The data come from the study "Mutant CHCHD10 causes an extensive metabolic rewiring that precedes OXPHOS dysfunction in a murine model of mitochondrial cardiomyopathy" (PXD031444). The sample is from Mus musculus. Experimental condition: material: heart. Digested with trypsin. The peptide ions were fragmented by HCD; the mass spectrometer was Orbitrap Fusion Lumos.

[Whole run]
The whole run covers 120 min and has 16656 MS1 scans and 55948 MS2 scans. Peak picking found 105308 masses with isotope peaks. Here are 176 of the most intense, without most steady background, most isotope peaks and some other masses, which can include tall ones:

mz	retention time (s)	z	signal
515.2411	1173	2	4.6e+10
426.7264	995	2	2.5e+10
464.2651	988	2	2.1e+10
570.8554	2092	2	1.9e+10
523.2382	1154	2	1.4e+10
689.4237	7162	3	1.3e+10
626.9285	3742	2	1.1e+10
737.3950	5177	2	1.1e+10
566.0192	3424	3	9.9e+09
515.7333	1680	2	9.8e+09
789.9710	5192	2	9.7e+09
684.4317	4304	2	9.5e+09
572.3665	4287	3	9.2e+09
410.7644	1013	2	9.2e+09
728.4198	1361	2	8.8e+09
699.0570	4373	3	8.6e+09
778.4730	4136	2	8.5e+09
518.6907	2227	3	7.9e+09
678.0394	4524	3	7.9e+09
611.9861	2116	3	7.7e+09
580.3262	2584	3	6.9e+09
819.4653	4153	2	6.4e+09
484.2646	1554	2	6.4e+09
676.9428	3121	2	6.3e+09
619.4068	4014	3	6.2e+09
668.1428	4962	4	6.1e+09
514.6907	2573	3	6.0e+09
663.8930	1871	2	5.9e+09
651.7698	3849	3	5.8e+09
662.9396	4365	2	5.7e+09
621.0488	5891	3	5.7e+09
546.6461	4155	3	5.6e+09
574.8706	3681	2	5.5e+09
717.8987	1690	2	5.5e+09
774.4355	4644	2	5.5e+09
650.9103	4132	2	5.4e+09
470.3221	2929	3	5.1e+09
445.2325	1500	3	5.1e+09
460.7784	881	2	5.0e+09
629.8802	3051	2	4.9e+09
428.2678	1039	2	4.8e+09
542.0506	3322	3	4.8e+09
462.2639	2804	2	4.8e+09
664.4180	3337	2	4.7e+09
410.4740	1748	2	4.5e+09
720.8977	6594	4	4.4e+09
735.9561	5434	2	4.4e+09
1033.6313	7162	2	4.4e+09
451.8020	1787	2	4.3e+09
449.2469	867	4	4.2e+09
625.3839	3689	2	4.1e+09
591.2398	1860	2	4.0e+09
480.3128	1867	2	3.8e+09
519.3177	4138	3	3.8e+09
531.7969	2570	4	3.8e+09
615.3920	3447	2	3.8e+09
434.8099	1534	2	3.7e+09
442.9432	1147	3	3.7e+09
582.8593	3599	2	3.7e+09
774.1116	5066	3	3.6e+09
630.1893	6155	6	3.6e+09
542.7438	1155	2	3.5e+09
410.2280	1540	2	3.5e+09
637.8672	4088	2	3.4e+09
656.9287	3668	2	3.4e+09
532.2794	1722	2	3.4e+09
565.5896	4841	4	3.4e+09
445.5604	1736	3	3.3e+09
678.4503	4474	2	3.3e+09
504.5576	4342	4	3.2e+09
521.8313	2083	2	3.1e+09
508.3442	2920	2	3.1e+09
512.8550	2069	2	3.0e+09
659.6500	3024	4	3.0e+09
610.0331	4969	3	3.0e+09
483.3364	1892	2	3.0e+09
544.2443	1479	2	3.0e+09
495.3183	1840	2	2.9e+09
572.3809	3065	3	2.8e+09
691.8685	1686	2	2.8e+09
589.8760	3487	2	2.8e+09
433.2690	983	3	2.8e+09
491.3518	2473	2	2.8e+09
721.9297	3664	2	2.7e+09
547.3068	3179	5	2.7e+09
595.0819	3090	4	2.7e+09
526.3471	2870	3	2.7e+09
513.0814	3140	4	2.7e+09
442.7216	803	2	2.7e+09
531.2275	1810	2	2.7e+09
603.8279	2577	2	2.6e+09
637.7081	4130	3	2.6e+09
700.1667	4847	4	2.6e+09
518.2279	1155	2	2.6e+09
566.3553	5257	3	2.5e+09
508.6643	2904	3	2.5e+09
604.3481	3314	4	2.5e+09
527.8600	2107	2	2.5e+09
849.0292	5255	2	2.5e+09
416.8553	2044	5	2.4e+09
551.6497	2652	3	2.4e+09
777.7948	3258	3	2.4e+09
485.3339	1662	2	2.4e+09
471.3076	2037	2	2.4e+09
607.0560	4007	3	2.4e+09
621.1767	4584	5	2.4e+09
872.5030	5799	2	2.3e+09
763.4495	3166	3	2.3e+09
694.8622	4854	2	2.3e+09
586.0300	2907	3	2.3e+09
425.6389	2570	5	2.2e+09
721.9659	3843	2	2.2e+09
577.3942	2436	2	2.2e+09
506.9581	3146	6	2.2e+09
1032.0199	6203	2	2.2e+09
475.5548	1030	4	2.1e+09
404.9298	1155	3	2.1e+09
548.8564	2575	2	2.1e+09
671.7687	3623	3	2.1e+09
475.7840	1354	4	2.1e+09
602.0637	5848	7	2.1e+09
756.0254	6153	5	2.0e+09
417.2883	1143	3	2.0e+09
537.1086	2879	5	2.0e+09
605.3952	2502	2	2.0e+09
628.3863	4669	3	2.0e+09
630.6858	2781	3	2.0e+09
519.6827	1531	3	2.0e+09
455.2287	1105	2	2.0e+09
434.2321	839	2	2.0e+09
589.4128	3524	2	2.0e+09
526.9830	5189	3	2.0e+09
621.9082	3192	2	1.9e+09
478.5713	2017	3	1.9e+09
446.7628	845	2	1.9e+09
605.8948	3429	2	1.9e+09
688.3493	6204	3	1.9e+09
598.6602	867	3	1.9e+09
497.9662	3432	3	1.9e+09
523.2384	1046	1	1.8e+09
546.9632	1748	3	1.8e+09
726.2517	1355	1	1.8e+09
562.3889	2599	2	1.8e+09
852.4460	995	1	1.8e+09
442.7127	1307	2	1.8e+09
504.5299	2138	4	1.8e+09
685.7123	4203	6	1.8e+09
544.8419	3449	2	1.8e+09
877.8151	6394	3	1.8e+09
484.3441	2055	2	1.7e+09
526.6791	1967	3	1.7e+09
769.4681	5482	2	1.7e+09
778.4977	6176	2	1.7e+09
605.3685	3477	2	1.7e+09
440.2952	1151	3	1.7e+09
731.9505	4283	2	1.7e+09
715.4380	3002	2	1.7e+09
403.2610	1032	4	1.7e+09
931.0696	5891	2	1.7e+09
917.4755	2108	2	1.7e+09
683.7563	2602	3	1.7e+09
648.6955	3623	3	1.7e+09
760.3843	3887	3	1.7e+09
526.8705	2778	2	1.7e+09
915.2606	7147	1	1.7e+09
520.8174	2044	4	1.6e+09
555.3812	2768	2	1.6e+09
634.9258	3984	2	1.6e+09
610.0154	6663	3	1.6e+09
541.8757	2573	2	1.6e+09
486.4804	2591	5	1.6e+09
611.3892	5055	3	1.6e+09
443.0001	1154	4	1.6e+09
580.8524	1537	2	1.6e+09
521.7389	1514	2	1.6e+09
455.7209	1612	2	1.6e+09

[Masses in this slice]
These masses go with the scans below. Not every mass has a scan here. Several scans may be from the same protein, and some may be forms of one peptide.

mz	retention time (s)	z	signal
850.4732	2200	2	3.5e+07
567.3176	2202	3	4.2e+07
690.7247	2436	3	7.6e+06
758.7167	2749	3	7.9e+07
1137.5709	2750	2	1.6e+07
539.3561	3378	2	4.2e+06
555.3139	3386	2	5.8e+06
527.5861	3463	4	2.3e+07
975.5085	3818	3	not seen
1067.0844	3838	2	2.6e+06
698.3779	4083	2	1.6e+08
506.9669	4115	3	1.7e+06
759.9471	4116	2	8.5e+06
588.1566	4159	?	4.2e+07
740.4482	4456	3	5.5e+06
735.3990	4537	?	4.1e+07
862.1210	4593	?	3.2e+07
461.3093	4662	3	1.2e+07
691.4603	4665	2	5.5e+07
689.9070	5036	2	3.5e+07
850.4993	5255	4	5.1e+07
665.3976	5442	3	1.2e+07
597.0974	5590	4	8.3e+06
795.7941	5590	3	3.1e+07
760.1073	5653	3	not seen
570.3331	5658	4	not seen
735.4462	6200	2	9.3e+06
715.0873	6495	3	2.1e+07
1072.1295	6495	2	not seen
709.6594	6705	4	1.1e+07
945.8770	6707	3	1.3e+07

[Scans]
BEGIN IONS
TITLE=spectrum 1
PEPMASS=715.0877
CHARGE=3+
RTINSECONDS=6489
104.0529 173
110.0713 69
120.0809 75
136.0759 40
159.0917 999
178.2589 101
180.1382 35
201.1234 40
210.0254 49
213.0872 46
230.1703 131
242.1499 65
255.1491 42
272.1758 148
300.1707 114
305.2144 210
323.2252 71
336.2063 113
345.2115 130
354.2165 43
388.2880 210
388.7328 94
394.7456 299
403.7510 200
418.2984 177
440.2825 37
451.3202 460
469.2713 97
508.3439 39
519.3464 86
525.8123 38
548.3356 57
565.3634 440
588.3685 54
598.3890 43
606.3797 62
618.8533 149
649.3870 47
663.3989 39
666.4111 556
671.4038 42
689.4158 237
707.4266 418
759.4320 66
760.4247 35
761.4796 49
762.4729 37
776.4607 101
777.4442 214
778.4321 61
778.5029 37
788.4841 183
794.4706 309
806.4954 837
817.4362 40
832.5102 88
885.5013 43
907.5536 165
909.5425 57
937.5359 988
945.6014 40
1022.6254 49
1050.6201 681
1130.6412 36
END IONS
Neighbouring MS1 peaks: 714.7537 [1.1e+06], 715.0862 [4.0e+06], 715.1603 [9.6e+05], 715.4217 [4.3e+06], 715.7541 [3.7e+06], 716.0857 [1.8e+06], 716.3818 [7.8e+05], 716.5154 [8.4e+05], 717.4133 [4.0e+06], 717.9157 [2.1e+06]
Annotation: 104.0529 is immonium M, 159.0917 is immonium W, 201.1234 is internal-TV, 242.1499 is internal-LQ, 272.1758 is internal-LW-CO, 300.1707 is internal-LW, 305.2144 is cleaved tag, 388.7328 is y4-H2O++, 418.2984 is b1, 451.3202 is y1, 519.3464 is b2, 548.3356 is y2-NH3, 565.3634 is y2, 588.3685 is b3-H2O, 606.3797 is b3, 649.3870 is y3-NH3, 666.4111 is y3, 689.4158 is b4-H2O, 707.4266 is b4, 776.4607 is y4-H2O, 777.4442 is y4-NH3, 778.5029 is a5, 788.4841 is b5-H2O, 794.4706 is y4, 806.4954 is b5, 907.5536 is y5, 909.5425 is a6, 937.5359 is b6, 1022.6254 is a7, 1050.6201 is b7
Ranking:
- (tmtpro)-LTSTVMLWLQTNK(tmtpro) (99%)
Protein: F-actin-capping protein subunit beta (Capzb, P47757)

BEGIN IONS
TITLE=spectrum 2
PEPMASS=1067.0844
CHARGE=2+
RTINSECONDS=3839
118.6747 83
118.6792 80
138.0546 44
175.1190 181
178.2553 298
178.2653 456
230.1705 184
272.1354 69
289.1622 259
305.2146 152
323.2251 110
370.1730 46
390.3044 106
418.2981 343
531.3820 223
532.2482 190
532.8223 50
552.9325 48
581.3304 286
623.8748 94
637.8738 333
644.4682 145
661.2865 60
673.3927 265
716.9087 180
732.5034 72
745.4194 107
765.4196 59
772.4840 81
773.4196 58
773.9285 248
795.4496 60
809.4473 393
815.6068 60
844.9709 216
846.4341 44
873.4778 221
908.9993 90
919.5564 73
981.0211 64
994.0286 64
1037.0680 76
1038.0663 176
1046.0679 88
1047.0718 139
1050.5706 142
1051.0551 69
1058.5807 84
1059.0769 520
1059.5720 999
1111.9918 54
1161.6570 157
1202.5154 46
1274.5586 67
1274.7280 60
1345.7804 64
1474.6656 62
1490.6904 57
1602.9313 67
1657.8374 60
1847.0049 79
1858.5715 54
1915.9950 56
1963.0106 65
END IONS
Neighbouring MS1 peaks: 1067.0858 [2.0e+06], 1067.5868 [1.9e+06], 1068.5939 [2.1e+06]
Annotation: 175.1190 is y1, 272.1354 is y2-NH3, 289.1622 is y2, 305.2146 is cleaved tag, 390.3044 is a1, 418.2981 is b1, 531.3820 is b2, 532.2482 is y5, 644.4682 is b3, 661.2865 is y6
Ranking:
- (tmtpro)-ILISLATGNREEGGENR (90%)
Protein: Annexin A6 (Anxa6, P14824)

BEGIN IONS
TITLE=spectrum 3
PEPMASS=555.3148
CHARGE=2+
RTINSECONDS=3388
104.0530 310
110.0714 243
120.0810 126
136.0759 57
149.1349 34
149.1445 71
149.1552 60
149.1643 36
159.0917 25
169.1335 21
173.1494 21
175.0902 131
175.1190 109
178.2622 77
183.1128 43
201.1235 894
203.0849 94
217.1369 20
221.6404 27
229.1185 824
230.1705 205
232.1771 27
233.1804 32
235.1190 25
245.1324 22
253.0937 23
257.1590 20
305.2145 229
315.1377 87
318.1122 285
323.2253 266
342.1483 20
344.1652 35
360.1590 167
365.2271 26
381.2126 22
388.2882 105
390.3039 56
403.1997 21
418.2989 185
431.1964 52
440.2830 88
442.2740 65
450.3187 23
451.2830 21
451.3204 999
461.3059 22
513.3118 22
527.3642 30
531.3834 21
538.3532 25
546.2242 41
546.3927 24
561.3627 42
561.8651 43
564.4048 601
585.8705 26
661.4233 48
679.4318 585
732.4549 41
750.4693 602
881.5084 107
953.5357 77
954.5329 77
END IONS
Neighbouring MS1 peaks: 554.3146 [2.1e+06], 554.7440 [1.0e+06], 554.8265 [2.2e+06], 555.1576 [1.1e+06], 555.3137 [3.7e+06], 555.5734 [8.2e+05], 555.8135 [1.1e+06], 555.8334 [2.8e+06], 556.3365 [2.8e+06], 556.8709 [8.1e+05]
Annotation: 104.0530 is immonium M, 175.0902 is internal-MA-CO, 201.1235 is a2, 203.0849 is internal-MA, 217.1369 is internal-LM-CO, 229.1185 is b2, 245.1324 is internal-LM, 305.2145 is cleaved tag, 318.1122 is internal-MAD, 342.1483 is b3-H2O, 360.1590 is b3, 403.1997 is a4, 431.1964 is b4, 451.3204 is y1, 546.2242 is b5, 546.3927 is y2-H2O, 564.4048 is y2, 661.4233 is y3-H2O, 679.4318 is y3, 732.4549 is y4-H2O, 750.4693 is y4, 881.5084 is y5
Ranking:
- DLMADLK(tmtpro) (98%)
Protein: Annexin A6 (Anxa6, P14824)

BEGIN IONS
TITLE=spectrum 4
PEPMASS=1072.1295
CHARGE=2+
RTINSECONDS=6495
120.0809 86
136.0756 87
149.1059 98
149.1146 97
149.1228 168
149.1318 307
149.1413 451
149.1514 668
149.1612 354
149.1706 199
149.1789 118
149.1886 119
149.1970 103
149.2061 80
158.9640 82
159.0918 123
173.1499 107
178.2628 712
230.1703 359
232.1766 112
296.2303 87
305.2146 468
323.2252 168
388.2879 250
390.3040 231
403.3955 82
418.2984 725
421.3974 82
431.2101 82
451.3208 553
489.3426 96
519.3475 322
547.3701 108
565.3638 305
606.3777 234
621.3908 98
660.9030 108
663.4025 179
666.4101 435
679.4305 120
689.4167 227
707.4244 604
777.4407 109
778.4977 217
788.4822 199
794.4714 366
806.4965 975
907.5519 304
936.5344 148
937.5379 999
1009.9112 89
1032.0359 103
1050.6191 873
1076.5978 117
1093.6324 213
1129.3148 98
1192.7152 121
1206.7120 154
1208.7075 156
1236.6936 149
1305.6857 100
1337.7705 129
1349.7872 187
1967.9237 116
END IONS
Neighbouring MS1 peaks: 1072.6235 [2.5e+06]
Same neutral mass as scan 1, at another charge and at about the same time. The peaks in common include that scan's b5, b6, b7, y1, y2, y3, y4 and y5.
Annotation: 159.0918 is immonium W, 305.2146 is cleaved tag, 390.3040 is a1, 418.2984 is b1, 431.2101 is internal-MLW, 451.3208 is y1, 519.3475 is b2, 565.3638 is y2, 606.3777 is b3, 666.4101 is y3, 679.4305 is a4, 689.4167 is b4-H2O, 707.4244 is b4, 777.4407 is y4-NH3, 778.4977 is a5, 788.4822 is b5-H2O, 794.4714 is y4, 806.4965 is b5, 907.5519 is y5, 937.5379 is b6, 1050.6191 is b7, 1076.5978 is y6-NH3, 1093.6324 is y6, 1206.7120 is y7, 1208.7075 is a8, 1236.6936 is b8, 1337.7705 is y8, 1349.7872 is b9
Ranking:
- (tmtpro)-LTSTVMLWLQTNK(tmtpro) (99%)
Protein: F-actin-capping protein subunit beta (Capzb, P47757)

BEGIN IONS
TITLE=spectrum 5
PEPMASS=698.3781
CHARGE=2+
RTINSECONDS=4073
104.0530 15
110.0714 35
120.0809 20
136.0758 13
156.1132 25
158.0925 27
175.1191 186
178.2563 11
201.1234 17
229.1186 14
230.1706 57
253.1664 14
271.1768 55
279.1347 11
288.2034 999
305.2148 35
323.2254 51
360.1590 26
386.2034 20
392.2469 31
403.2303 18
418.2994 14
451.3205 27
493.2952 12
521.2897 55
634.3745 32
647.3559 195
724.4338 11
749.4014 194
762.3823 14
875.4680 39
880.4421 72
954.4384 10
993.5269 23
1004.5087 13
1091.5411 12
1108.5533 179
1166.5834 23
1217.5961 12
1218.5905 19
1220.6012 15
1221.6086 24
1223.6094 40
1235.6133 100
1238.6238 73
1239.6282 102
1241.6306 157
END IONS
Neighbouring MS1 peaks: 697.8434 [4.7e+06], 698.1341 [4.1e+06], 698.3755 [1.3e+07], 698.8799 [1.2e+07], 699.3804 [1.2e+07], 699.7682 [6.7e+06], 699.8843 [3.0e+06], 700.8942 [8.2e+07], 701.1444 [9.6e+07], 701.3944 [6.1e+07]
Annotation: 104.0530 is immonium M, 158.0925 is y1-NH3, 175.1191 is y1, 201.1234 is internal-LD-CO, 229.1186 is internal-LD, 271.1768 is y2-NH3, 288.2034 is y2, 305.2148 is cleaved tag, 360.1590 is internal-LDM, 386.2034 is y3-NH3, 392.2469 is b1, 403.2303 is y3, 493.2952 is a2, 521.2897 is b2, 634.3745 is b3, 647.3559 is y5, 749.4014 is b4, 762.3823 is y6, 875.4680 is y7, 880.4421 is b5, 993.5269 is b6, 1004.5087 is y8, 1108.5533 is b7
Ranking:
- (tmtpro)-SELDMLDIR (99%)
Protein: Annexin A6 (Anxa6, P14824)

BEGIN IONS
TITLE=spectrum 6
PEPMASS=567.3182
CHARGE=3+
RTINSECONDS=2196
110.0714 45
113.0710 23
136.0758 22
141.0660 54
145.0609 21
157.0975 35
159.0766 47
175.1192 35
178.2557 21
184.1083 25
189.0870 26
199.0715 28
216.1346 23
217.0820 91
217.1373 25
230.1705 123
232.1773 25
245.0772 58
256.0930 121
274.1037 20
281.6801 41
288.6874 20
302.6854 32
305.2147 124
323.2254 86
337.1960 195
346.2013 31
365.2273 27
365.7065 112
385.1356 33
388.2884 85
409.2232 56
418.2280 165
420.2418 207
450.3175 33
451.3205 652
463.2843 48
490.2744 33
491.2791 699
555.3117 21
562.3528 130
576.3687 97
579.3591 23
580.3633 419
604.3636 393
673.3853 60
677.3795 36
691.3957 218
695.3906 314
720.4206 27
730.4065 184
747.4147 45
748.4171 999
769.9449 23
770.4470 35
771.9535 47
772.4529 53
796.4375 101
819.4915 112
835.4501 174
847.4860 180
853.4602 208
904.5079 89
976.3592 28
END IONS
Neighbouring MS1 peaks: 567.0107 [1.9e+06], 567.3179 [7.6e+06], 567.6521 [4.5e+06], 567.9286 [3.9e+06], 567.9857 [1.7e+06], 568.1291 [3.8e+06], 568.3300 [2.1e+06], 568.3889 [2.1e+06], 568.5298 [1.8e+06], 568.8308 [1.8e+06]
Annotation: 141.0660 is internal-GT-H2O, 145.0609 is internal-SG, 157.0975 is internal-GV, 159.0766 is internal-GT, 189.0870 is internal-TD-CO, 199.0715 is internal-TD-H2O, 217.0820 is internal-TD, 245.0772 is internal-DE, 256.0930 is internal-GTD-H2O, 274.1037 is internal-GTD, 281.6801 is y2-H2O++, 305.2147 is cleaved tag, 418.2280 is y5-H2O++, 420.2418 is b1, 451.3205 is y1, 463.2843 is a2, 491.2791 is b2, 562.3528 is y2-H2O, 576.3687 is a3, 580.3633 is y2, 604.3636 is b3, 673.3853 is b4-H2O, 677.3795 is y3-H2O, 691.3957 is b4, 695.3906 is y3, 720.4206 is a5, 730.4065 is b5-H2O, 748.4171 is b5, 796.4375 is y4, 819.4915 is a6, 835.4501 is y5-H2O, 847.4860 is b6, 853.4602 is y5, 904.5079 is b7
Ranking:
- (tmtpro)-DAISGVGTDEK(tmtpro) (99%)
Protein: Annexin A6 (Anxa6, P14824)

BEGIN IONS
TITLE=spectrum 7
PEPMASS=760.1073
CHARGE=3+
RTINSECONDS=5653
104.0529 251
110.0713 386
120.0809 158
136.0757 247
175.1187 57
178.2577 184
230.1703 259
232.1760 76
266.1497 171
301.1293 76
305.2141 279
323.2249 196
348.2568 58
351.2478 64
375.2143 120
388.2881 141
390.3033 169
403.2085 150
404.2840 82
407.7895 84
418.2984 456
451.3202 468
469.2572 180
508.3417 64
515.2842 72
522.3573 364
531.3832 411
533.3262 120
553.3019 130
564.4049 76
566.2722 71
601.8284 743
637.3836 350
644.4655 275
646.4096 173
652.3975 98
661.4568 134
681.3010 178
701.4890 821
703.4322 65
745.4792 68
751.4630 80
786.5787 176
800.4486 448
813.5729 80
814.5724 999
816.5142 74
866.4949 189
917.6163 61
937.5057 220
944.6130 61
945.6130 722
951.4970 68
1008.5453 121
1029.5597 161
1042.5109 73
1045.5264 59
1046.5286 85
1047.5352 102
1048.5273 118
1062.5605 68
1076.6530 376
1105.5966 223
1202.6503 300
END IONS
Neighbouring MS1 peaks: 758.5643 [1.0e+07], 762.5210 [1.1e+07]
Annotation: 104.0529 is immonium M, 110.0713 is immonium H, 136.0757 is immonium Y, 266.1497 is internal-PPA, 301.1293 is internal-HY, 305.2141 is cleaved tag, 390.3033 is a1, 403.2085 is internal-PPAH, 418.2984 is b1, 451.3202 is y1, 469.2572 is y5++, 522.3573 is y2, 531.3832 is b2, 553.3019 is y7++, 566.2722 is internal-PPAHY, 601.8284 is y8++, 637.3836 is y3, 644.4655 is b3, 681.3010 is internal-PPAHYD, 701.4890 is b4, 786.5787 is a5, 800.4486 is y4, 814.5724 is b5, 917.6163 is a6, 937.5057 is y5, 945.6130 is b6, 1008.5453 is y6, 1076.6530 is b7, 1105.5966 is y7, 1202.6503 is y8
Ranking:
- (tmtpro)-LILGLMMPPAHYDAK(tmtpro) (99%)
Protein: Annexin A6 (Anxa6, P14824)

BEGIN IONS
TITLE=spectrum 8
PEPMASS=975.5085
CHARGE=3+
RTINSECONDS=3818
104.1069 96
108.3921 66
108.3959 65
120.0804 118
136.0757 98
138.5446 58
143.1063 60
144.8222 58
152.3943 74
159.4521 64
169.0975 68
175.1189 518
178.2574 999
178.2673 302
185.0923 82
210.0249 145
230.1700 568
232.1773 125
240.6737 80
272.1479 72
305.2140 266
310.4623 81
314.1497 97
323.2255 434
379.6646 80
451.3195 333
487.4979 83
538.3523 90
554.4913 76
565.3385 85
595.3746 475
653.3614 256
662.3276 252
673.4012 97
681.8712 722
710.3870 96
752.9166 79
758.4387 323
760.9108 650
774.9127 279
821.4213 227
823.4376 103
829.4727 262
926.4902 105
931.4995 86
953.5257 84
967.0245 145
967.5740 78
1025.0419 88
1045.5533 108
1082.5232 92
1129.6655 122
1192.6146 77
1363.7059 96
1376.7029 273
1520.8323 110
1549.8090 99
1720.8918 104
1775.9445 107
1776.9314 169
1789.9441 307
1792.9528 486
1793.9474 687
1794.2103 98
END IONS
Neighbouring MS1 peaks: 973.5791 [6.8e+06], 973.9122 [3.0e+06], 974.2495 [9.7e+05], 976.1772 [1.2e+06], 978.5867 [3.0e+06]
Annotation: 120.0804 is immonium F, 136.0757 is immonium Y, 305.2140 is cleaved tag, 451.3195 is y1, 538.3523 is y2, 595.3746 is y3, 653.3614 is b6++, 681.8712 is b7++, 758.4387 is y4, 774.9127 is b8++, 823.4376 is b9++, 829.4727 is y5, 1045.5533 is y7, 1192.6146 is y8, 1376.7029 is y10
Ranking:
- (tmtpro)-K(tmtpro)YC(cam)SGTGWPSFSEAYGSK(tmtpro) (99%)
Protein: Methionine-R-sulfoxide reductase B2, mitochondrial (Msrb2, Q78J03)

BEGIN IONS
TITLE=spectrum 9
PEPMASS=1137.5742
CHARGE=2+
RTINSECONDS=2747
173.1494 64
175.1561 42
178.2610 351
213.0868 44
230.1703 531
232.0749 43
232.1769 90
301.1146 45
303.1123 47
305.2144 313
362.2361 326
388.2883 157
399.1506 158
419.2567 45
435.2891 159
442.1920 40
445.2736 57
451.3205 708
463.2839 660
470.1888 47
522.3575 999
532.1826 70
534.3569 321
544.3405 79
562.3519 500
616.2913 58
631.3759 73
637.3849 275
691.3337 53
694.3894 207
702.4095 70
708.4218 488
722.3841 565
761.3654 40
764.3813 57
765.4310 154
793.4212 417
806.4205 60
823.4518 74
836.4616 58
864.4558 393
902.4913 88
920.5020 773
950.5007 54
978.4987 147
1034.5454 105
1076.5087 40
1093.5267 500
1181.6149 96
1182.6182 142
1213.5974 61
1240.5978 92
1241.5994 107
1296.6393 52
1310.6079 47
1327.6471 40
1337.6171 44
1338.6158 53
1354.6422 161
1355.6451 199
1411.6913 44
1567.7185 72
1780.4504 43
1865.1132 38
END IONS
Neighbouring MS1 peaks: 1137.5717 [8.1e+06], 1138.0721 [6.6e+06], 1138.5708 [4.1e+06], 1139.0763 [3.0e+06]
Annotation: 213.0868 is internal-PD, 232.0749 is internal-C(cam)A, 301.1146 is internal-AND, 303.1123 is internal-C(cam)AA, 305.2144 is cleaved tag, 362.2361 is b1, 399.1506 is internal-PDAD, 435.2891 is a2, 445.2736 is b2-H2O, 451.3205 is y1, 463.2839 is b2, 470.1888 is internal-PDADA, 522.3575 is y2, 534.3569 is a3, 544.3405 is b3-H2O, 562.3519 is b3, 637.3849 is y3, 694.3894 is a4, 708.4218 is y4, 722.3841 is b4, 765.4310 is a5, 793.4212 is b5, 806.4205 is y5-NH3, 823.4518 is y5, 836.4616 is a6, 864.4558 is b6, 902.4913 is y6-H2O, 920.5020 is y6, 950.5007 is a7, 978.4987 is b7, 1034.5454 is y7, 1076.5087 is b8-NH3, 1093.5267 is b8, 1181.6149 is y8, 1240.5978 is b9, 1241.5994 is b9 M+1, 1296.6393 is y9, 1337.6171 is b10-NH3, 1338.6158 is b10-NH3 M+1, 1354.6422 is b10, 1355.6451 is b10 M+1
Ranking:
- (tmtpro)-GTVC(cam)AANDFNPDADAK(tmtpro) (99%)
Protein: Annexin A6 (Anxa6, P14824)

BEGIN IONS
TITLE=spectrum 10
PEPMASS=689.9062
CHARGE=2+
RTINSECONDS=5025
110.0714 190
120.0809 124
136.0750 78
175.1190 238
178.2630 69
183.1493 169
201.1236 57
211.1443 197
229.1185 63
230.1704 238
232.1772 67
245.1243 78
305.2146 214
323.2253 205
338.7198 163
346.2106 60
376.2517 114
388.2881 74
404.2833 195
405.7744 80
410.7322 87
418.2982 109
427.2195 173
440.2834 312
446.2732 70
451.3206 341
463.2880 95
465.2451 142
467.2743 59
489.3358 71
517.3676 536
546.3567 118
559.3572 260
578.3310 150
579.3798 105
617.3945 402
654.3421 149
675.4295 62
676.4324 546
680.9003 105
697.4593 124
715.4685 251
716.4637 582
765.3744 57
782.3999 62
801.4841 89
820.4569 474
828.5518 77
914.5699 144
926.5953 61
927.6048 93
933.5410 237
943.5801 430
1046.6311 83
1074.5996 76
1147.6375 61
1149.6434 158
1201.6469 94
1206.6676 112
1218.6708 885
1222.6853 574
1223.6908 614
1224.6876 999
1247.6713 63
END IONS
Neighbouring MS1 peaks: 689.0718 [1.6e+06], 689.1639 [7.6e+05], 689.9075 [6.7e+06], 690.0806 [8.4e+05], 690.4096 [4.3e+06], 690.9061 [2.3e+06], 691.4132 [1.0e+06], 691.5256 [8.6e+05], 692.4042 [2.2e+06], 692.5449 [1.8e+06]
Annotation: 175.1190 is y1, 245.1243 is y2-NH3, 305.2146 is cleaved tag, 446.2732 is y4, 465.2451 is b1, 559.3572 is y5, 578.3310 is b2, 680.9003 is precursor-H2O++, 801.4841 is y7, 820.4569 is b4, 914.5699 is y8, 933.5410 is b5, 1046.6311 is b6
Ranking:
- (tmtpro)-C(cam)LIEILASR (99%)
Protein: Annexin A6 (Anxa6, P14824) (or a close relative)

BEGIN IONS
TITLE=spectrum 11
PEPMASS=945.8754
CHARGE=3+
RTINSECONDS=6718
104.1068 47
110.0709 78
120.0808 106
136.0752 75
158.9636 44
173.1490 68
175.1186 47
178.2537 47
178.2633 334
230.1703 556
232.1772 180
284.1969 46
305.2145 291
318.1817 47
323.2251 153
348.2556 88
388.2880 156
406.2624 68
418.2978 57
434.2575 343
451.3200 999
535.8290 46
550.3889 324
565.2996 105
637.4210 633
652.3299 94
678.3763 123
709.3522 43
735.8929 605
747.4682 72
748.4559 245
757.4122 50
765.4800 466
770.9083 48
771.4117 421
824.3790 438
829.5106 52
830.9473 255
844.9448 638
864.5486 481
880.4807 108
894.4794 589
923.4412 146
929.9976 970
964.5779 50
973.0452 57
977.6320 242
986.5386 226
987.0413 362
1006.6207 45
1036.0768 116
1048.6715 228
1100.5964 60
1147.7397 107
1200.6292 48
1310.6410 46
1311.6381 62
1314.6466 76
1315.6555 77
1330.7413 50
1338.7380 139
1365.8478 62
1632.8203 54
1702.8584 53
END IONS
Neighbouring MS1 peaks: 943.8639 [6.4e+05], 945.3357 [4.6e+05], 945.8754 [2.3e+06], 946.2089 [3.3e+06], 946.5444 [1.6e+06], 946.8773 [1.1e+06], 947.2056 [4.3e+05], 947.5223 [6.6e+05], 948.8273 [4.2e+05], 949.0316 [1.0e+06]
Annotation: 120.0808 is immonium F, 284.1969 is internal-VAI, 305.2145 is cleaved tag, 318.1817 is internal-AFV, 406.2624 is a1, 434.2575 is b1, 451.3200 is y1, 550.3889 is y2, 565.2996 is b2, 637.4210 is y3, 652.3299 is b3, 678.3763 is b7++, 709.3522 is b4, 735.8929 is b8++, 747.4682 is y4-H2O, 748.4559 is y4-NH3, 765.4800 is y4, 771.4117 is b9++, 824.3790 is b5, 844.9448 is b10++, 864.5486 is y5, 894.4794 is b11++, 923.4412 is b6, 929.9976 is b12++, 977.6320 is y6, 986.5386 is b13++, 987.0413 is b13++ M+1, 1006.6207 is y13++, 1036.0768 is b14++, 1048.6715 is y7, 1147.7397 is y8, 1365.8478 is y10
Ranking:
- (tmtpro)-EMSGDVK(tmtpro)DAFVAIVQSVK(tmtpro) (99%)
Protein: Annexin A6 (Anxa6, P14824)

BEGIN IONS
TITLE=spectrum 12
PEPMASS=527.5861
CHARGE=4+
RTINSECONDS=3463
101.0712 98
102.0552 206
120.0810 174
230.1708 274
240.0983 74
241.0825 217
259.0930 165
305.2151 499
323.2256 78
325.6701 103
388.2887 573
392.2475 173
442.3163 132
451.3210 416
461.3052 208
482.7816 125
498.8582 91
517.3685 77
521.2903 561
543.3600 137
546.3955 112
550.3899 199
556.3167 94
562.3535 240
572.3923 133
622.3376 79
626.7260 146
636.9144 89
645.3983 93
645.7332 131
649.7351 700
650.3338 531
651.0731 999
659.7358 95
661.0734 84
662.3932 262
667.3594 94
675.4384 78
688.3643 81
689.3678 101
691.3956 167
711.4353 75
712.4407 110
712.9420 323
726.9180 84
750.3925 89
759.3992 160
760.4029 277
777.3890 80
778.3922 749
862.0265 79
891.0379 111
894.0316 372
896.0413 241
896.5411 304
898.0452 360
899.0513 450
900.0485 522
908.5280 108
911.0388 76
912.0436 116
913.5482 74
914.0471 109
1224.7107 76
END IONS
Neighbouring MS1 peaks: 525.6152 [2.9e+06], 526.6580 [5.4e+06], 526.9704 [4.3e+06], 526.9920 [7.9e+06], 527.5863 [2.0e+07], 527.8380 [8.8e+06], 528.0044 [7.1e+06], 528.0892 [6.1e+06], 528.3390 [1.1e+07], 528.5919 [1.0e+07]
Annotation: 101.0712 is immonium Q, 102.0552 is immonium E, 120.0810 is immonium F, 305.2151 is cleaved tag, 442.3163 is y2++, 451.3210 is y1, 482.7816 is b5++, 498.8582 is y3++, 543.3600 is b2-NH3, 556.3167 is b6++, 572.3923 is y4++, 636.9144 is y5++, 1224.7107 is b7
Ranking:
- (tmtpro)-RVFQEFIK(tmtpro)K(tmtpro) (90%)
Protein: Annexin A6 (Anxa6, P14824)

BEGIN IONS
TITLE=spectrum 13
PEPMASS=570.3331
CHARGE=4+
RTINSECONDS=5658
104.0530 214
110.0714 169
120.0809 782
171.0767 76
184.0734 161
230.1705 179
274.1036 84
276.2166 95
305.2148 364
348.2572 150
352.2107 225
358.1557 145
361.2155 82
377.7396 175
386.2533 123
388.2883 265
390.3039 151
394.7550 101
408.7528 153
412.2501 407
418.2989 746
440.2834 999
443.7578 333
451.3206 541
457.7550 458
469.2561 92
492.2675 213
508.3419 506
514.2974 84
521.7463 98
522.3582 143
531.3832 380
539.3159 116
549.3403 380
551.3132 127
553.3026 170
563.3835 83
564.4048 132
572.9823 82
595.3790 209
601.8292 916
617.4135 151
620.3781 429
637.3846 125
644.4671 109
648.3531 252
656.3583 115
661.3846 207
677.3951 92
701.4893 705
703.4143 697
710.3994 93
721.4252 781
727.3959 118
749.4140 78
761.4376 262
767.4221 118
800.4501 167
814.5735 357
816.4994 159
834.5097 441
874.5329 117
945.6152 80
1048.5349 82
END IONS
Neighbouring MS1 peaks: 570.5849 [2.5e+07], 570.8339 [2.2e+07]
Same neutral mass as scan 7, in a different charge state and at about the same time. The peaks in common include scan 7's b6, y1, y2, y3, y4, y5++, y7++ and y8++.
Annotation: 104.0530 is immonium M, 110.0714 is immonium H, 305.2148 is cleaved tag, 390.3039 is a1, 418.2989 is b1, 451.3206 is y1, 469.2561 is y5++, 522.3582 is y2, 531.3832 is b2, 553.3026 is y7++, 601.8292 is y8++, 637.3846 is y3, 644.4671 is b3, 701.4893 is b4, 800.4501 is y4, 814.5735 is b5, 945.6152 is b6
Ranking:
- (tmtpro)-LILGLMMPPAHYDAK(tmtpro) (90%)
Protein: Annexin A6 (Anxa6, P14824)

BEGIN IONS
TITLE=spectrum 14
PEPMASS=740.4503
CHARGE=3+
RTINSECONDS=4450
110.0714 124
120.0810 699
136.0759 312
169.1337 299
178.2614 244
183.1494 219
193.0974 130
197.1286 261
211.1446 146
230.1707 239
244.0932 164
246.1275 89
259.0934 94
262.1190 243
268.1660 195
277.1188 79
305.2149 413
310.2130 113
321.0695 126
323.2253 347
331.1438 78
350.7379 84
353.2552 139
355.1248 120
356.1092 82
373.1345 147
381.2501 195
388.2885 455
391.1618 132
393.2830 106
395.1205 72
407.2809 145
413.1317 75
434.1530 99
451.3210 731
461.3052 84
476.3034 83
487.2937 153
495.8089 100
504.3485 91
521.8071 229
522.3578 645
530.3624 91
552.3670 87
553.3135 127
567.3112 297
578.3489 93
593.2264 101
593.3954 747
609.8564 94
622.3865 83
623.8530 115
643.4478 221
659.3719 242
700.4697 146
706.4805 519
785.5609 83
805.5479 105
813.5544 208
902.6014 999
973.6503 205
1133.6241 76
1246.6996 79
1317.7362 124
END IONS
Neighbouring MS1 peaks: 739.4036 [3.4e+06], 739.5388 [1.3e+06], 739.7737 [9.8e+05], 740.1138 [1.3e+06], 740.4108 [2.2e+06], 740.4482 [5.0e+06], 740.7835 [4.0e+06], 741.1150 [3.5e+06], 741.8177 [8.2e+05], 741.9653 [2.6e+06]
Annotation: 169.1337 is internal-PV-CO, 183.1494 is internal-PI-CO, 197.1286 is internal-PV, 211.1446 is internal-PI, 268.1660 is internal-PIG, 305.2149 is cleaved tag, 310.2130 is internal-PVL, 321.0695 is internal-C(cam)C(cam), 331.1438 is internal-GLC(cam), 350.7379 is b4++, 381.2501 is internal-PIGL, 407.2809 is b5++, 434.1530 is internal-LC(cam)C(cam), 451.3210 is y1, 487.2937 is b6++, 504.3485 is y2-H2O, 522.3578 is y2, 530.3624 is b2, 567.3112 is b7++, 593.3954 is y3, 623.8530 is b8++, 643.4478 is b3, 659.3719 is b9++, 700.4697 is b4, 706.4805 is y4, 785.5609 is a5, 805.5479 is y5, 813.5544 is b5, 902.6014 is y6, 1133.6241 is b7, 1246.6996 is b8, 1317.7362 is b9
Ranking:
- K(tmtpro)PIGLC(cam)C(cam)IAPVLAAK(tmtpro) (80%)
- (tmtpro)-KPIGLC(cam)C(cam)IAPVLAAK(tmtpro) (20%)
Protein: Glutamine amidotransferase-like class 1 domain-containing protein 3, mitochondrial (Gatd3, Q9D172)

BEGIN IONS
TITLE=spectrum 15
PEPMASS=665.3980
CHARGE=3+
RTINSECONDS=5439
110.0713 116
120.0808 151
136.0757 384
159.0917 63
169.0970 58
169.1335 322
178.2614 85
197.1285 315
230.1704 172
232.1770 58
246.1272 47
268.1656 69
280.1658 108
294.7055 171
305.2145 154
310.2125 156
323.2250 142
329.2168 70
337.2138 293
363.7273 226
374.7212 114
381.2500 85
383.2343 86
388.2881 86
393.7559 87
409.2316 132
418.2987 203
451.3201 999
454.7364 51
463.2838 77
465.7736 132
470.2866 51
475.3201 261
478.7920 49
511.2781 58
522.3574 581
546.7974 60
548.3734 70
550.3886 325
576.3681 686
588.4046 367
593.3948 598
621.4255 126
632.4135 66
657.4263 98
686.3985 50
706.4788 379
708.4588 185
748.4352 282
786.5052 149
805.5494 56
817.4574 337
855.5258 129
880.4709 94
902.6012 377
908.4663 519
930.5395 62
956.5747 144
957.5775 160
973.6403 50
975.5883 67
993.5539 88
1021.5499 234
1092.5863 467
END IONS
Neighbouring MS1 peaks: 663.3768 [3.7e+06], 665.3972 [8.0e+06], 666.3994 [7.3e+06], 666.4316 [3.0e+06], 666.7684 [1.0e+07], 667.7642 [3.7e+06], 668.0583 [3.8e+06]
Annotation: 169.0970 is internal-AP, 169.1335 is internal-PV-CO, 197.1285 is internal-PV, 268.1656 is internal-APV, 305.2145 is cleaved tag, 310.2125 is internal-PVL, 381.2500 is internal-IAPV, 418.2987 is b1, 451.3201 is y1, 475.3201 is b2, 522.3574 is y2, 576.3681 is y3-NH3, 588.4046 is b3, 593.3948 is y3, 706.4788 is y4, 748.4352 is b4, 805.5494 is y5, 880.4709 is a5, 902.6012 is y6, 908.4663 is b5, 973.6403 is y7, 993.5539 is a6, 1021.5499 is b6, 1092.5863 is b7
Ranking:
- (tmtpro)-IGLC(cam)C(cam)IAPVLAAK(tmtpro) (99%)
Protein: Glutamine amidotransferase-like class 1 domain-containing protein 3, mitochondrial (Gatd3, Q9D172)

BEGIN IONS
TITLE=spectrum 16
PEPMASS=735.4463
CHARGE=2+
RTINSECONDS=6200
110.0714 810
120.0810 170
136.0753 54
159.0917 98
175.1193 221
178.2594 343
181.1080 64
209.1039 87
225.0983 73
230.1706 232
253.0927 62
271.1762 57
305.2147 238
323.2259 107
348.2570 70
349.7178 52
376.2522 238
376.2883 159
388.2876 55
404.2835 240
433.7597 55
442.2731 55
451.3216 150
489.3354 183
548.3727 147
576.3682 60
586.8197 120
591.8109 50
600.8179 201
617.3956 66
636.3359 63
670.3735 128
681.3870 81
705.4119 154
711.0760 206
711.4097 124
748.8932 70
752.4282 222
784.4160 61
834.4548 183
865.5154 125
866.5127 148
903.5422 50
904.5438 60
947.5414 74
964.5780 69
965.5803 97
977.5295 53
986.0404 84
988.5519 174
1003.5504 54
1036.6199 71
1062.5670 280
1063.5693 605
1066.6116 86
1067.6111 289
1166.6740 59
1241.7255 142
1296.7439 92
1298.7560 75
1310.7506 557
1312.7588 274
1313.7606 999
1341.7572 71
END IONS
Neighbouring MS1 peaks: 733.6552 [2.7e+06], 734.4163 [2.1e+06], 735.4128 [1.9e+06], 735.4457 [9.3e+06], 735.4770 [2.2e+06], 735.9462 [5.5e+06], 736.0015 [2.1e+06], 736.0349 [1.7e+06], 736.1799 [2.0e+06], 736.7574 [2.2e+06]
Annotation: 120.0810 is immonium F, 136.0753 is immonium Y, 175.1193 is y1, 271.1762 is y2-NH3, 305.2147 is cleaved tag, 376.2883 is a1, 404.2835 is b1, 681.3870 is b3, 752.4282 is b4, 865.5154 is b5, 903.5422 is y8, 964.5780 is b6, 1066.6116 is y9
Ranking:
- (tmtpro)-VYNALVAFIR (99%)
Protein: Threonine--tRNA ligase, mitochondrial (Tars2, Q3UQ84)

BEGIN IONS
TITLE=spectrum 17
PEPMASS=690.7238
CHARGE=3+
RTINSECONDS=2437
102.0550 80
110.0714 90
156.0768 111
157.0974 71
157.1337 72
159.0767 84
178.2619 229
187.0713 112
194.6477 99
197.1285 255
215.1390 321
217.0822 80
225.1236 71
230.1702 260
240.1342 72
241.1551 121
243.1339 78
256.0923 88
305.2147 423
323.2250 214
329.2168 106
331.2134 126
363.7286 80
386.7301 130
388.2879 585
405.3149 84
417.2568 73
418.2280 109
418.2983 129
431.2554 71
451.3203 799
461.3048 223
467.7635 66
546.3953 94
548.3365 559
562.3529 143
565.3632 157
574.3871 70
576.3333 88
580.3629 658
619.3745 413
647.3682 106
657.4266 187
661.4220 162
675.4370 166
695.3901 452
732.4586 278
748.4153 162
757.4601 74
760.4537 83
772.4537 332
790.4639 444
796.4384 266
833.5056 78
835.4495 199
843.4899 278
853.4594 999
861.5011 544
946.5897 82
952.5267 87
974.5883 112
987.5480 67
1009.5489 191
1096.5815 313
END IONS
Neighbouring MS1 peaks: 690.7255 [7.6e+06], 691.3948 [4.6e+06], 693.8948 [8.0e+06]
Compared with scan 6, the neutral mass is about 370.22 Da heavier. The peaks in common include that scan's y1, y2, y3, y4 and y5. Shifted by that mass: scan 6's b1 to 790.4639 (b4 here), b2 to 861.5011 (b5 here), b3 to 974.5883 (b6 here).
Annotation: 102.0550 is a1, 157.0974 is internal-GV, 159.0767 is internal-GT, 187.0713 is internal-DA, 215.1390 is a2, 217.0822 is internal-TD, 225.1236 is b2-H2O, 243.1339 is b2, 305.2147 is cleaved tag, 329.2168 is b3-H2O++, 386.7301 is b4-H2O++, 418.2280 is y5-H2O++, 431.2554 is b5++, 451.3203 is y1, 467.7635 is y6-H2O++, 546.3953 is internal-IK(tmtpro), 548.3365 is internal-K(tmtpro)D, 562.3529 is y2-H2O, 580.3629 is y2, 619.3745 is internal-K(tmtpro)DA, 657.4266 is b3-H2O, 661.4220 is internal-IK(tmtpro)D, 675.4370 is b3, 695.3901 is y3, 732.4586 is internal-IK(tmtpro)DA, 772.4537 is b4-H2O, 790.4639 is b4, 796.4384 is y4, 833.5056 is a5, 835.4495 is y5-H2O, 843.4899 is b5-H2O, 853.4594 is y5, 861.5011 is b5, 946.5897 is a6, 952.5267 is y6, 974.5883 is b6, 1009.5489 is y7, 1096.5815 is y8
Ranking:
- EIK(tmtpro)DAISGVGTDEK(tmtpro) (99%)
Protein: Annexin A6 (Anxa6, P14824)

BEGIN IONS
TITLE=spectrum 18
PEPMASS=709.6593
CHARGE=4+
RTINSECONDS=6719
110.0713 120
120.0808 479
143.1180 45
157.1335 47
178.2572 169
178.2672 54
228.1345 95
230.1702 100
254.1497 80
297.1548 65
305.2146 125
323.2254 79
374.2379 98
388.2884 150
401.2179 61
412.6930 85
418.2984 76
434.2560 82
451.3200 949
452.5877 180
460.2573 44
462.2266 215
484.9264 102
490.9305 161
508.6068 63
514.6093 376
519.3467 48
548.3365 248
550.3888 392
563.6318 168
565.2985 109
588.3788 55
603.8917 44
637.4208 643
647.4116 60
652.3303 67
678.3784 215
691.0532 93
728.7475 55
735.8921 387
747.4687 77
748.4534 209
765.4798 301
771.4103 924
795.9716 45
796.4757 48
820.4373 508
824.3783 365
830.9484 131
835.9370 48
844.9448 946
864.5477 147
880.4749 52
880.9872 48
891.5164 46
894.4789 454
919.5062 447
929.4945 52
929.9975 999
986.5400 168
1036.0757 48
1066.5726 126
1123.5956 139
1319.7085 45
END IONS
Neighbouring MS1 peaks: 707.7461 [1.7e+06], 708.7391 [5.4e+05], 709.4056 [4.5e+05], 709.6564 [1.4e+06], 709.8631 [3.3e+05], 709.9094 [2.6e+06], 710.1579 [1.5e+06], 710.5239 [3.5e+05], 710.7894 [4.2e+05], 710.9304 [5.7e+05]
Same neutral mass as scan 11, at another charge and at about the same time. The peaks in common include scan 11's b12++, b13++, b14++, y1, y2, y3, y4 and y5.
Annotation: 120.0808 is immonium F, 228.1345 is internal-VQ, 305.2146 is cleaved tag, 374.2379 is y4-H2O++, 434.2560 is b1, 451.3200 is y1, 548.3365 is internal-K(tmtpro)D, 550.3888 is y2, 565.2985 is b2, 637.4208 is y3, 652.3303 is b3, 678.3784 is b7++, 735.8921 is b8++, 747.4687 is y4-H2O, 748.4534 is y4-NH3, 765.4798 is y4, 771.4103 is b9++, 824.3783 is b5, 835.9370 is b10-H2O++, 844.9448 is b10++, 864.5477 is y5, 894.4789 is b11++, 929.9975 is b12++, 986.5400 is b13++, 1036.0757 is b14++
Ranking:
- (tmtpro)-EMSGDVK(tmtpro)DAFVAIVQSVK(tmtpro) (99%)
Protein: Annexin A6 (Anxa6, P14824)

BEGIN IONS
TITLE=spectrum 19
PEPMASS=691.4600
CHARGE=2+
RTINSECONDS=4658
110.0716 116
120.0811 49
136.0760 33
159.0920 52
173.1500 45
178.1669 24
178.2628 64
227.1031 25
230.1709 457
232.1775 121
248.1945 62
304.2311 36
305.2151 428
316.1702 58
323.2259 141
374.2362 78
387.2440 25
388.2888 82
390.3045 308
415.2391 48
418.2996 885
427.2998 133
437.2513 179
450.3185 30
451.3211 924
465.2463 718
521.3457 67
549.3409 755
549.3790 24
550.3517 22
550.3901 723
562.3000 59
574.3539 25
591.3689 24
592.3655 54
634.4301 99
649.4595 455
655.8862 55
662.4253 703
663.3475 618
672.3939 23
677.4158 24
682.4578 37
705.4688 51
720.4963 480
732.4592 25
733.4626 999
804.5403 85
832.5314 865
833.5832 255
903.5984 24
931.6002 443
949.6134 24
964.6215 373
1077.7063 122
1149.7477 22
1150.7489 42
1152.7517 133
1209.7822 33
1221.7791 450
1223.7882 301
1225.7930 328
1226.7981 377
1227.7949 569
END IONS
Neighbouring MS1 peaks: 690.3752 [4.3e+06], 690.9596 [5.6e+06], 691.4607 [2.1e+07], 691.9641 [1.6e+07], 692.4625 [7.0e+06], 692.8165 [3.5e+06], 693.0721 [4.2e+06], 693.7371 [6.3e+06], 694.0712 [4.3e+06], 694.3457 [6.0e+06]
Annotation: 305.2151 is cleaved tag, 316.1702 is internal-MLA, 390.3045 is a1, 415.2391 is internal-MLAV, 418.2996 is b1, 451.3211 is y1, 521.3457 is a2, 549.3409 is b2, 550.3901 is y2, 634.4301 is a3, 649.4595 is y3, 662.4253 is b3, 682.4578 is precursor-H2O++, 705.4688 is a4, 720.4963 is y4, 733.4626 is b4, 804.5403 is a5, 832.5314 is b5, 833.5832 is y5, 931.6002 is b6, 964.6215 is y6
Ranking:
- (tmtpro)-LMLAVVK(tmtpro) (99%)
Protein: Annexin A6 (Anxa6, P14824)

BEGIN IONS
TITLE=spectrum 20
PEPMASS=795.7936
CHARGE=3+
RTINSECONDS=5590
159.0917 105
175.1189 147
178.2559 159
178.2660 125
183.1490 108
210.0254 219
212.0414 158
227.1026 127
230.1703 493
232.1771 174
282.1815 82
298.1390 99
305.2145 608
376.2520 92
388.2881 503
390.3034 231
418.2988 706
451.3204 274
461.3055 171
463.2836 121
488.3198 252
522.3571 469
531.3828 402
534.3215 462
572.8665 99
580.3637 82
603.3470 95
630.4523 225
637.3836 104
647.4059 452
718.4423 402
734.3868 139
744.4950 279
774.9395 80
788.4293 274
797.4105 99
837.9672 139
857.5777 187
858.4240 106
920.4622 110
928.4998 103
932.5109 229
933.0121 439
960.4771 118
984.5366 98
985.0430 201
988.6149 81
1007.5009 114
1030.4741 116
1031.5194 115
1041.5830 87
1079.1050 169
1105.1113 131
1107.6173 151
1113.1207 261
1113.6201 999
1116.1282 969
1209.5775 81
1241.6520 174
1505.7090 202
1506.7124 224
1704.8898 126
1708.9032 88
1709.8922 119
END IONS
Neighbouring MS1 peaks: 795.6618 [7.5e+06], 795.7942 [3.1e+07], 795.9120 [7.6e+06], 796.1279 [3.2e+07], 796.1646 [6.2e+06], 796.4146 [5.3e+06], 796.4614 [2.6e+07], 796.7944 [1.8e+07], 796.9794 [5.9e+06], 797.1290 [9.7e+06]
Annotation: 282.1815 is internal-PLA, 305.2145 is cleaved tag, 390.3034 is a1, 418.2988 is b1, 451.3204 is y1, 522.3571 is y2, 531.3828 is b2, 572.8665 is b7++, 630.4523 is b3, 637.3836 is y3, 744.4950 is b4, 797.4105 is y4, 857.5777 is b5, 932.5109 is b13++, 933.0121 is b13++ M+1, 960.4771 is y5, 984.5366 is y14++, 985.0430 is y14++ M+1, 988.6149 is b6, 1031.5194 is y6, 1241.6520 is y8
Ranking:
- (tmtpro)-LIVNLMRPLAYC(cam)DAK(tmtpro) (99%)
Protein: Annexin A6 (Anxa6, P14824)

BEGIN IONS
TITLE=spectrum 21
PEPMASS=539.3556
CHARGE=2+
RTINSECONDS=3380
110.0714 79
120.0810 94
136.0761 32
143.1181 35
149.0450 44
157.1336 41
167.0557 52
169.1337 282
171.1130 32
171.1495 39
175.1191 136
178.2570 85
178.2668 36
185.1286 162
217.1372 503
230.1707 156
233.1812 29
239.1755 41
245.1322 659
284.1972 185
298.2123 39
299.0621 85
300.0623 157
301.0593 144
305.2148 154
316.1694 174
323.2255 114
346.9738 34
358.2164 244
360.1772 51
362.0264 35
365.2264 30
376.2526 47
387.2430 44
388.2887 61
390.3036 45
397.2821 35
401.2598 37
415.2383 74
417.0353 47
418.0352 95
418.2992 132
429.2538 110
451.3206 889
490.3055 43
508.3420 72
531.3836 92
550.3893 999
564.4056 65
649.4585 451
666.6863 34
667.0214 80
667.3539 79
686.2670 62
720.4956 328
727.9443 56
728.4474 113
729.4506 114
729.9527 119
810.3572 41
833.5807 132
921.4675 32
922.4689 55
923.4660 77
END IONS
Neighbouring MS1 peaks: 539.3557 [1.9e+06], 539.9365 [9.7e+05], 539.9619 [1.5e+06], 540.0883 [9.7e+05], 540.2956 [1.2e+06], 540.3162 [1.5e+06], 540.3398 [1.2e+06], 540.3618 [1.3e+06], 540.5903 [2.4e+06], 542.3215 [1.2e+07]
Compared with scan 19, this peptide measures about 304.21 Da lighter. Recurring here: that scan's y1, y2, y3, y4 and y5. Shifted by that mass: that scan's b2 to 245.1322, b3 to 358.2164, b4 to 429.2538.
Annotation: 143.1181 is internal-AV-CO, 157.1336 is internal-LA-CO, 171.1130 is internal-AV, 185.1286 is internal-LA, 217.1372 is a2, 245.1322 is b2, 284.1972 is internal-LAV, 305.2148 is cleaved tag, 316.1694 is internal-MLA, 358.2164 is b3, 401.2598 is a4, 415.2383 is internal-MLAV, 429.2538 is b4, 451.3206 is y1, 550.3893 is y2, 649.4585 is y3, 720.4956 is y4, 833.5807 is y5
Ranking:
- LMLAVVK(tmtpro) (95%)
Protein: Annexin A6 (Anxa6, P14824)

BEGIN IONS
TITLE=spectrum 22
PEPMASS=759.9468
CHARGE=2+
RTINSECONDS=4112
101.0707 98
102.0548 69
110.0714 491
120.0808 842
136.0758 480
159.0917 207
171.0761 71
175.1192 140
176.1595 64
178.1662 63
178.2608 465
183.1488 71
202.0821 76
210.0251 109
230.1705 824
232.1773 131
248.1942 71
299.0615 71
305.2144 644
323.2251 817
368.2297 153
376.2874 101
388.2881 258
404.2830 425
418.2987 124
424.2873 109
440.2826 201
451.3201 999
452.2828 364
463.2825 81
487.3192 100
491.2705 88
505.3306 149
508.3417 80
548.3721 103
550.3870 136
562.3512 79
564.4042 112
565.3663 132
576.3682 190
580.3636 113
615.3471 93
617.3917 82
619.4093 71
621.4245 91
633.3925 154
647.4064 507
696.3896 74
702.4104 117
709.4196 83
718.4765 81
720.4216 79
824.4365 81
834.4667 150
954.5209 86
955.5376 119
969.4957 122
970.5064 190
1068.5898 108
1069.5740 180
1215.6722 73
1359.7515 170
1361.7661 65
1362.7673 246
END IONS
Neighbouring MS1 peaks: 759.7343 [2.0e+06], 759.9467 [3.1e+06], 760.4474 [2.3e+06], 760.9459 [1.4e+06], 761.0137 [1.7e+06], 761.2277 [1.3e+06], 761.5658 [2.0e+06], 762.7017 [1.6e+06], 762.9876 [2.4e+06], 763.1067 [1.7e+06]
Annotation: 102.0548 is immonium E, 120.0808 is immonium F, 305.2144 is cleaved tag, 424.2873 is a1, 451.3201 is y1, 452.2828 is b1, 550.3870 is y2, 565.3663 is b2, 709.4196 is b4, 954.5209 is y6, 969.4957 is b6
Ranking:
- (tmtpro)-FLGSMEVK(tmtpro) (99%)
Protein: DCC-interacting protein 13-alpha (Appl1, Q8K3H0)

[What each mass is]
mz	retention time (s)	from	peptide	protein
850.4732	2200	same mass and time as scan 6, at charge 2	(tmtpro)-DAISGVGTDEK(tmtpro)	Anxa6
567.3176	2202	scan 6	(tmtpro)-DAISGVGTDEK(tmtpro)	Anxa6
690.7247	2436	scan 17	EIK(tmtpro)DAISGVGTDEK(tmtpro)	Anxa6
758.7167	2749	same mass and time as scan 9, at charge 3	(tmtpro)-GTVC(cam)AANDFNPDADAK(tmtpro)	Anxa6
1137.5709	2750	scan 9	(tmtpro)-GTVC(cam)AANDFNPDADAK(tmtpro)	Anxa6
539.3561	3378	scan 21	LMLAVVK(tmtpro)	Anxa6
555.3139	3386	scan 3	DLMADLK(tmtpro)	Anxa6
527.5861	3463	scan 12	(tmtpro)-RVFQEFIK(tmtpro)K(tmtpro)	Anxa6
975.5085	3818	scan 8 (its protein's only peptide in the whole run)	(tmtpro)-K(tmtpro)YC(cam)SGTGWPSFSEAYGSK(tmtpro)	Msrb2 (rests on one peptide)
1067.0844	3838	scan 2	(tmtpro)-ILISLATGNREEGGENR	Anxa6
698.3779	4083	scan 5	(tmtpro)-SELDMLDIR	Anxa6
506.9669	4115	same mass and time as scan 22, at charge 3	(tmtpro)-FLGSMEVK(tmtpro)	Appl1
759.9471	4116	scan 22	(tmtpro)-FLGSMEVK(tmtpro)	Appl1
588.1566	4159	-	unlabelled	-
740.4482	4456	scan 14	K(tmtpro)PIGLC(cam)C(cam)IAPVLAAK(tmtpro) (site uncertain)	Gatd3
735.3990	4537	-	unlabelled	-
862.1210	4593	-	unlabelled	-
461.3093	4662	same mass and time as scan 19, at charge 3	(tmtpro)-LMLAVVK(tmtpro)	Anxa6
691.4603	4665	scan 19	(tmtpro)-LMLAVVK(tmtpro)	Anxa6
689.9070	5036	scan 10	(tmtpro)-C(cam)LIEILASR	Anxa6 (or a close relative)
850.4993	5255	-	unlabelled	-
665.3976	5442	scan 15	(tmtpro)-IGLC(cam)C(cam)IAPVLAAK(tmtpro)	Gatd3
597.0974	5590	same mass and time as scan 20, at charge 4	(tmtpro)-LIVNLMRPLAYC(cam)DAK(tmtpro)	Anxa6
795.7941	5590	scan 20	(tmtpro)-LIVNLMRPLAYC(cam)DAK(tmtpro)	Anxa6
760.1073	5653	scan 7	(tmtpro)-LILGLMMPPAHYDAK(tmtpro)	Anxa6
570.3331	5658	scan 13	(tmtpro)-LILGLMMPPAHYDAK(tmtpro)	Anxa6
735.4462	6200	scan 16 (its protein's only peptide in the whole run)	(tmtpro)-VYNALVAFIR	Tars2 (rests on one peptide)
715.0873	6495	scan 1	(tmtpro)-LTSTVMLWLQTNK(tmtpro)	Capzb
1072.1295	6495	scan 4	(tmtpro)-LTSTVMLWLQTNK(tmtpro)	Capzb
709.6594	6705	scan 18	(tmtpro)-EMSGDVK(tmtpro)DAFVAIVQSVK(tmtpro)	Anxa6
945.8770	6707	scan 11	(tmtpro)-EMSGDVK(tmtpro)DAFVAIVQSVK(tmtpro)	Anxa6

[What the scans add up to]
- Scans 2, 3, 5, 6, 7, 9, 10, 11, 12, 13, 17, 18, 19, 20 and 21: 12 peptides of Annexin A6 (Anxa6, P14824). These scans cover residues 85-122, 241-247, 282-290, 355-370, 412-418, 428-442, 500-516, 561-569 and 581-598 of its 673 residues. 1 of the peptides could also come from a close relative.
- Scans 14 and 15: 2 peptides of Glutamine amidotransferase-like class 1 domain-containing protein 3, mitochondrial (Gatd3, Q9D172). These scans cover residues 169-183 of its 266 residues.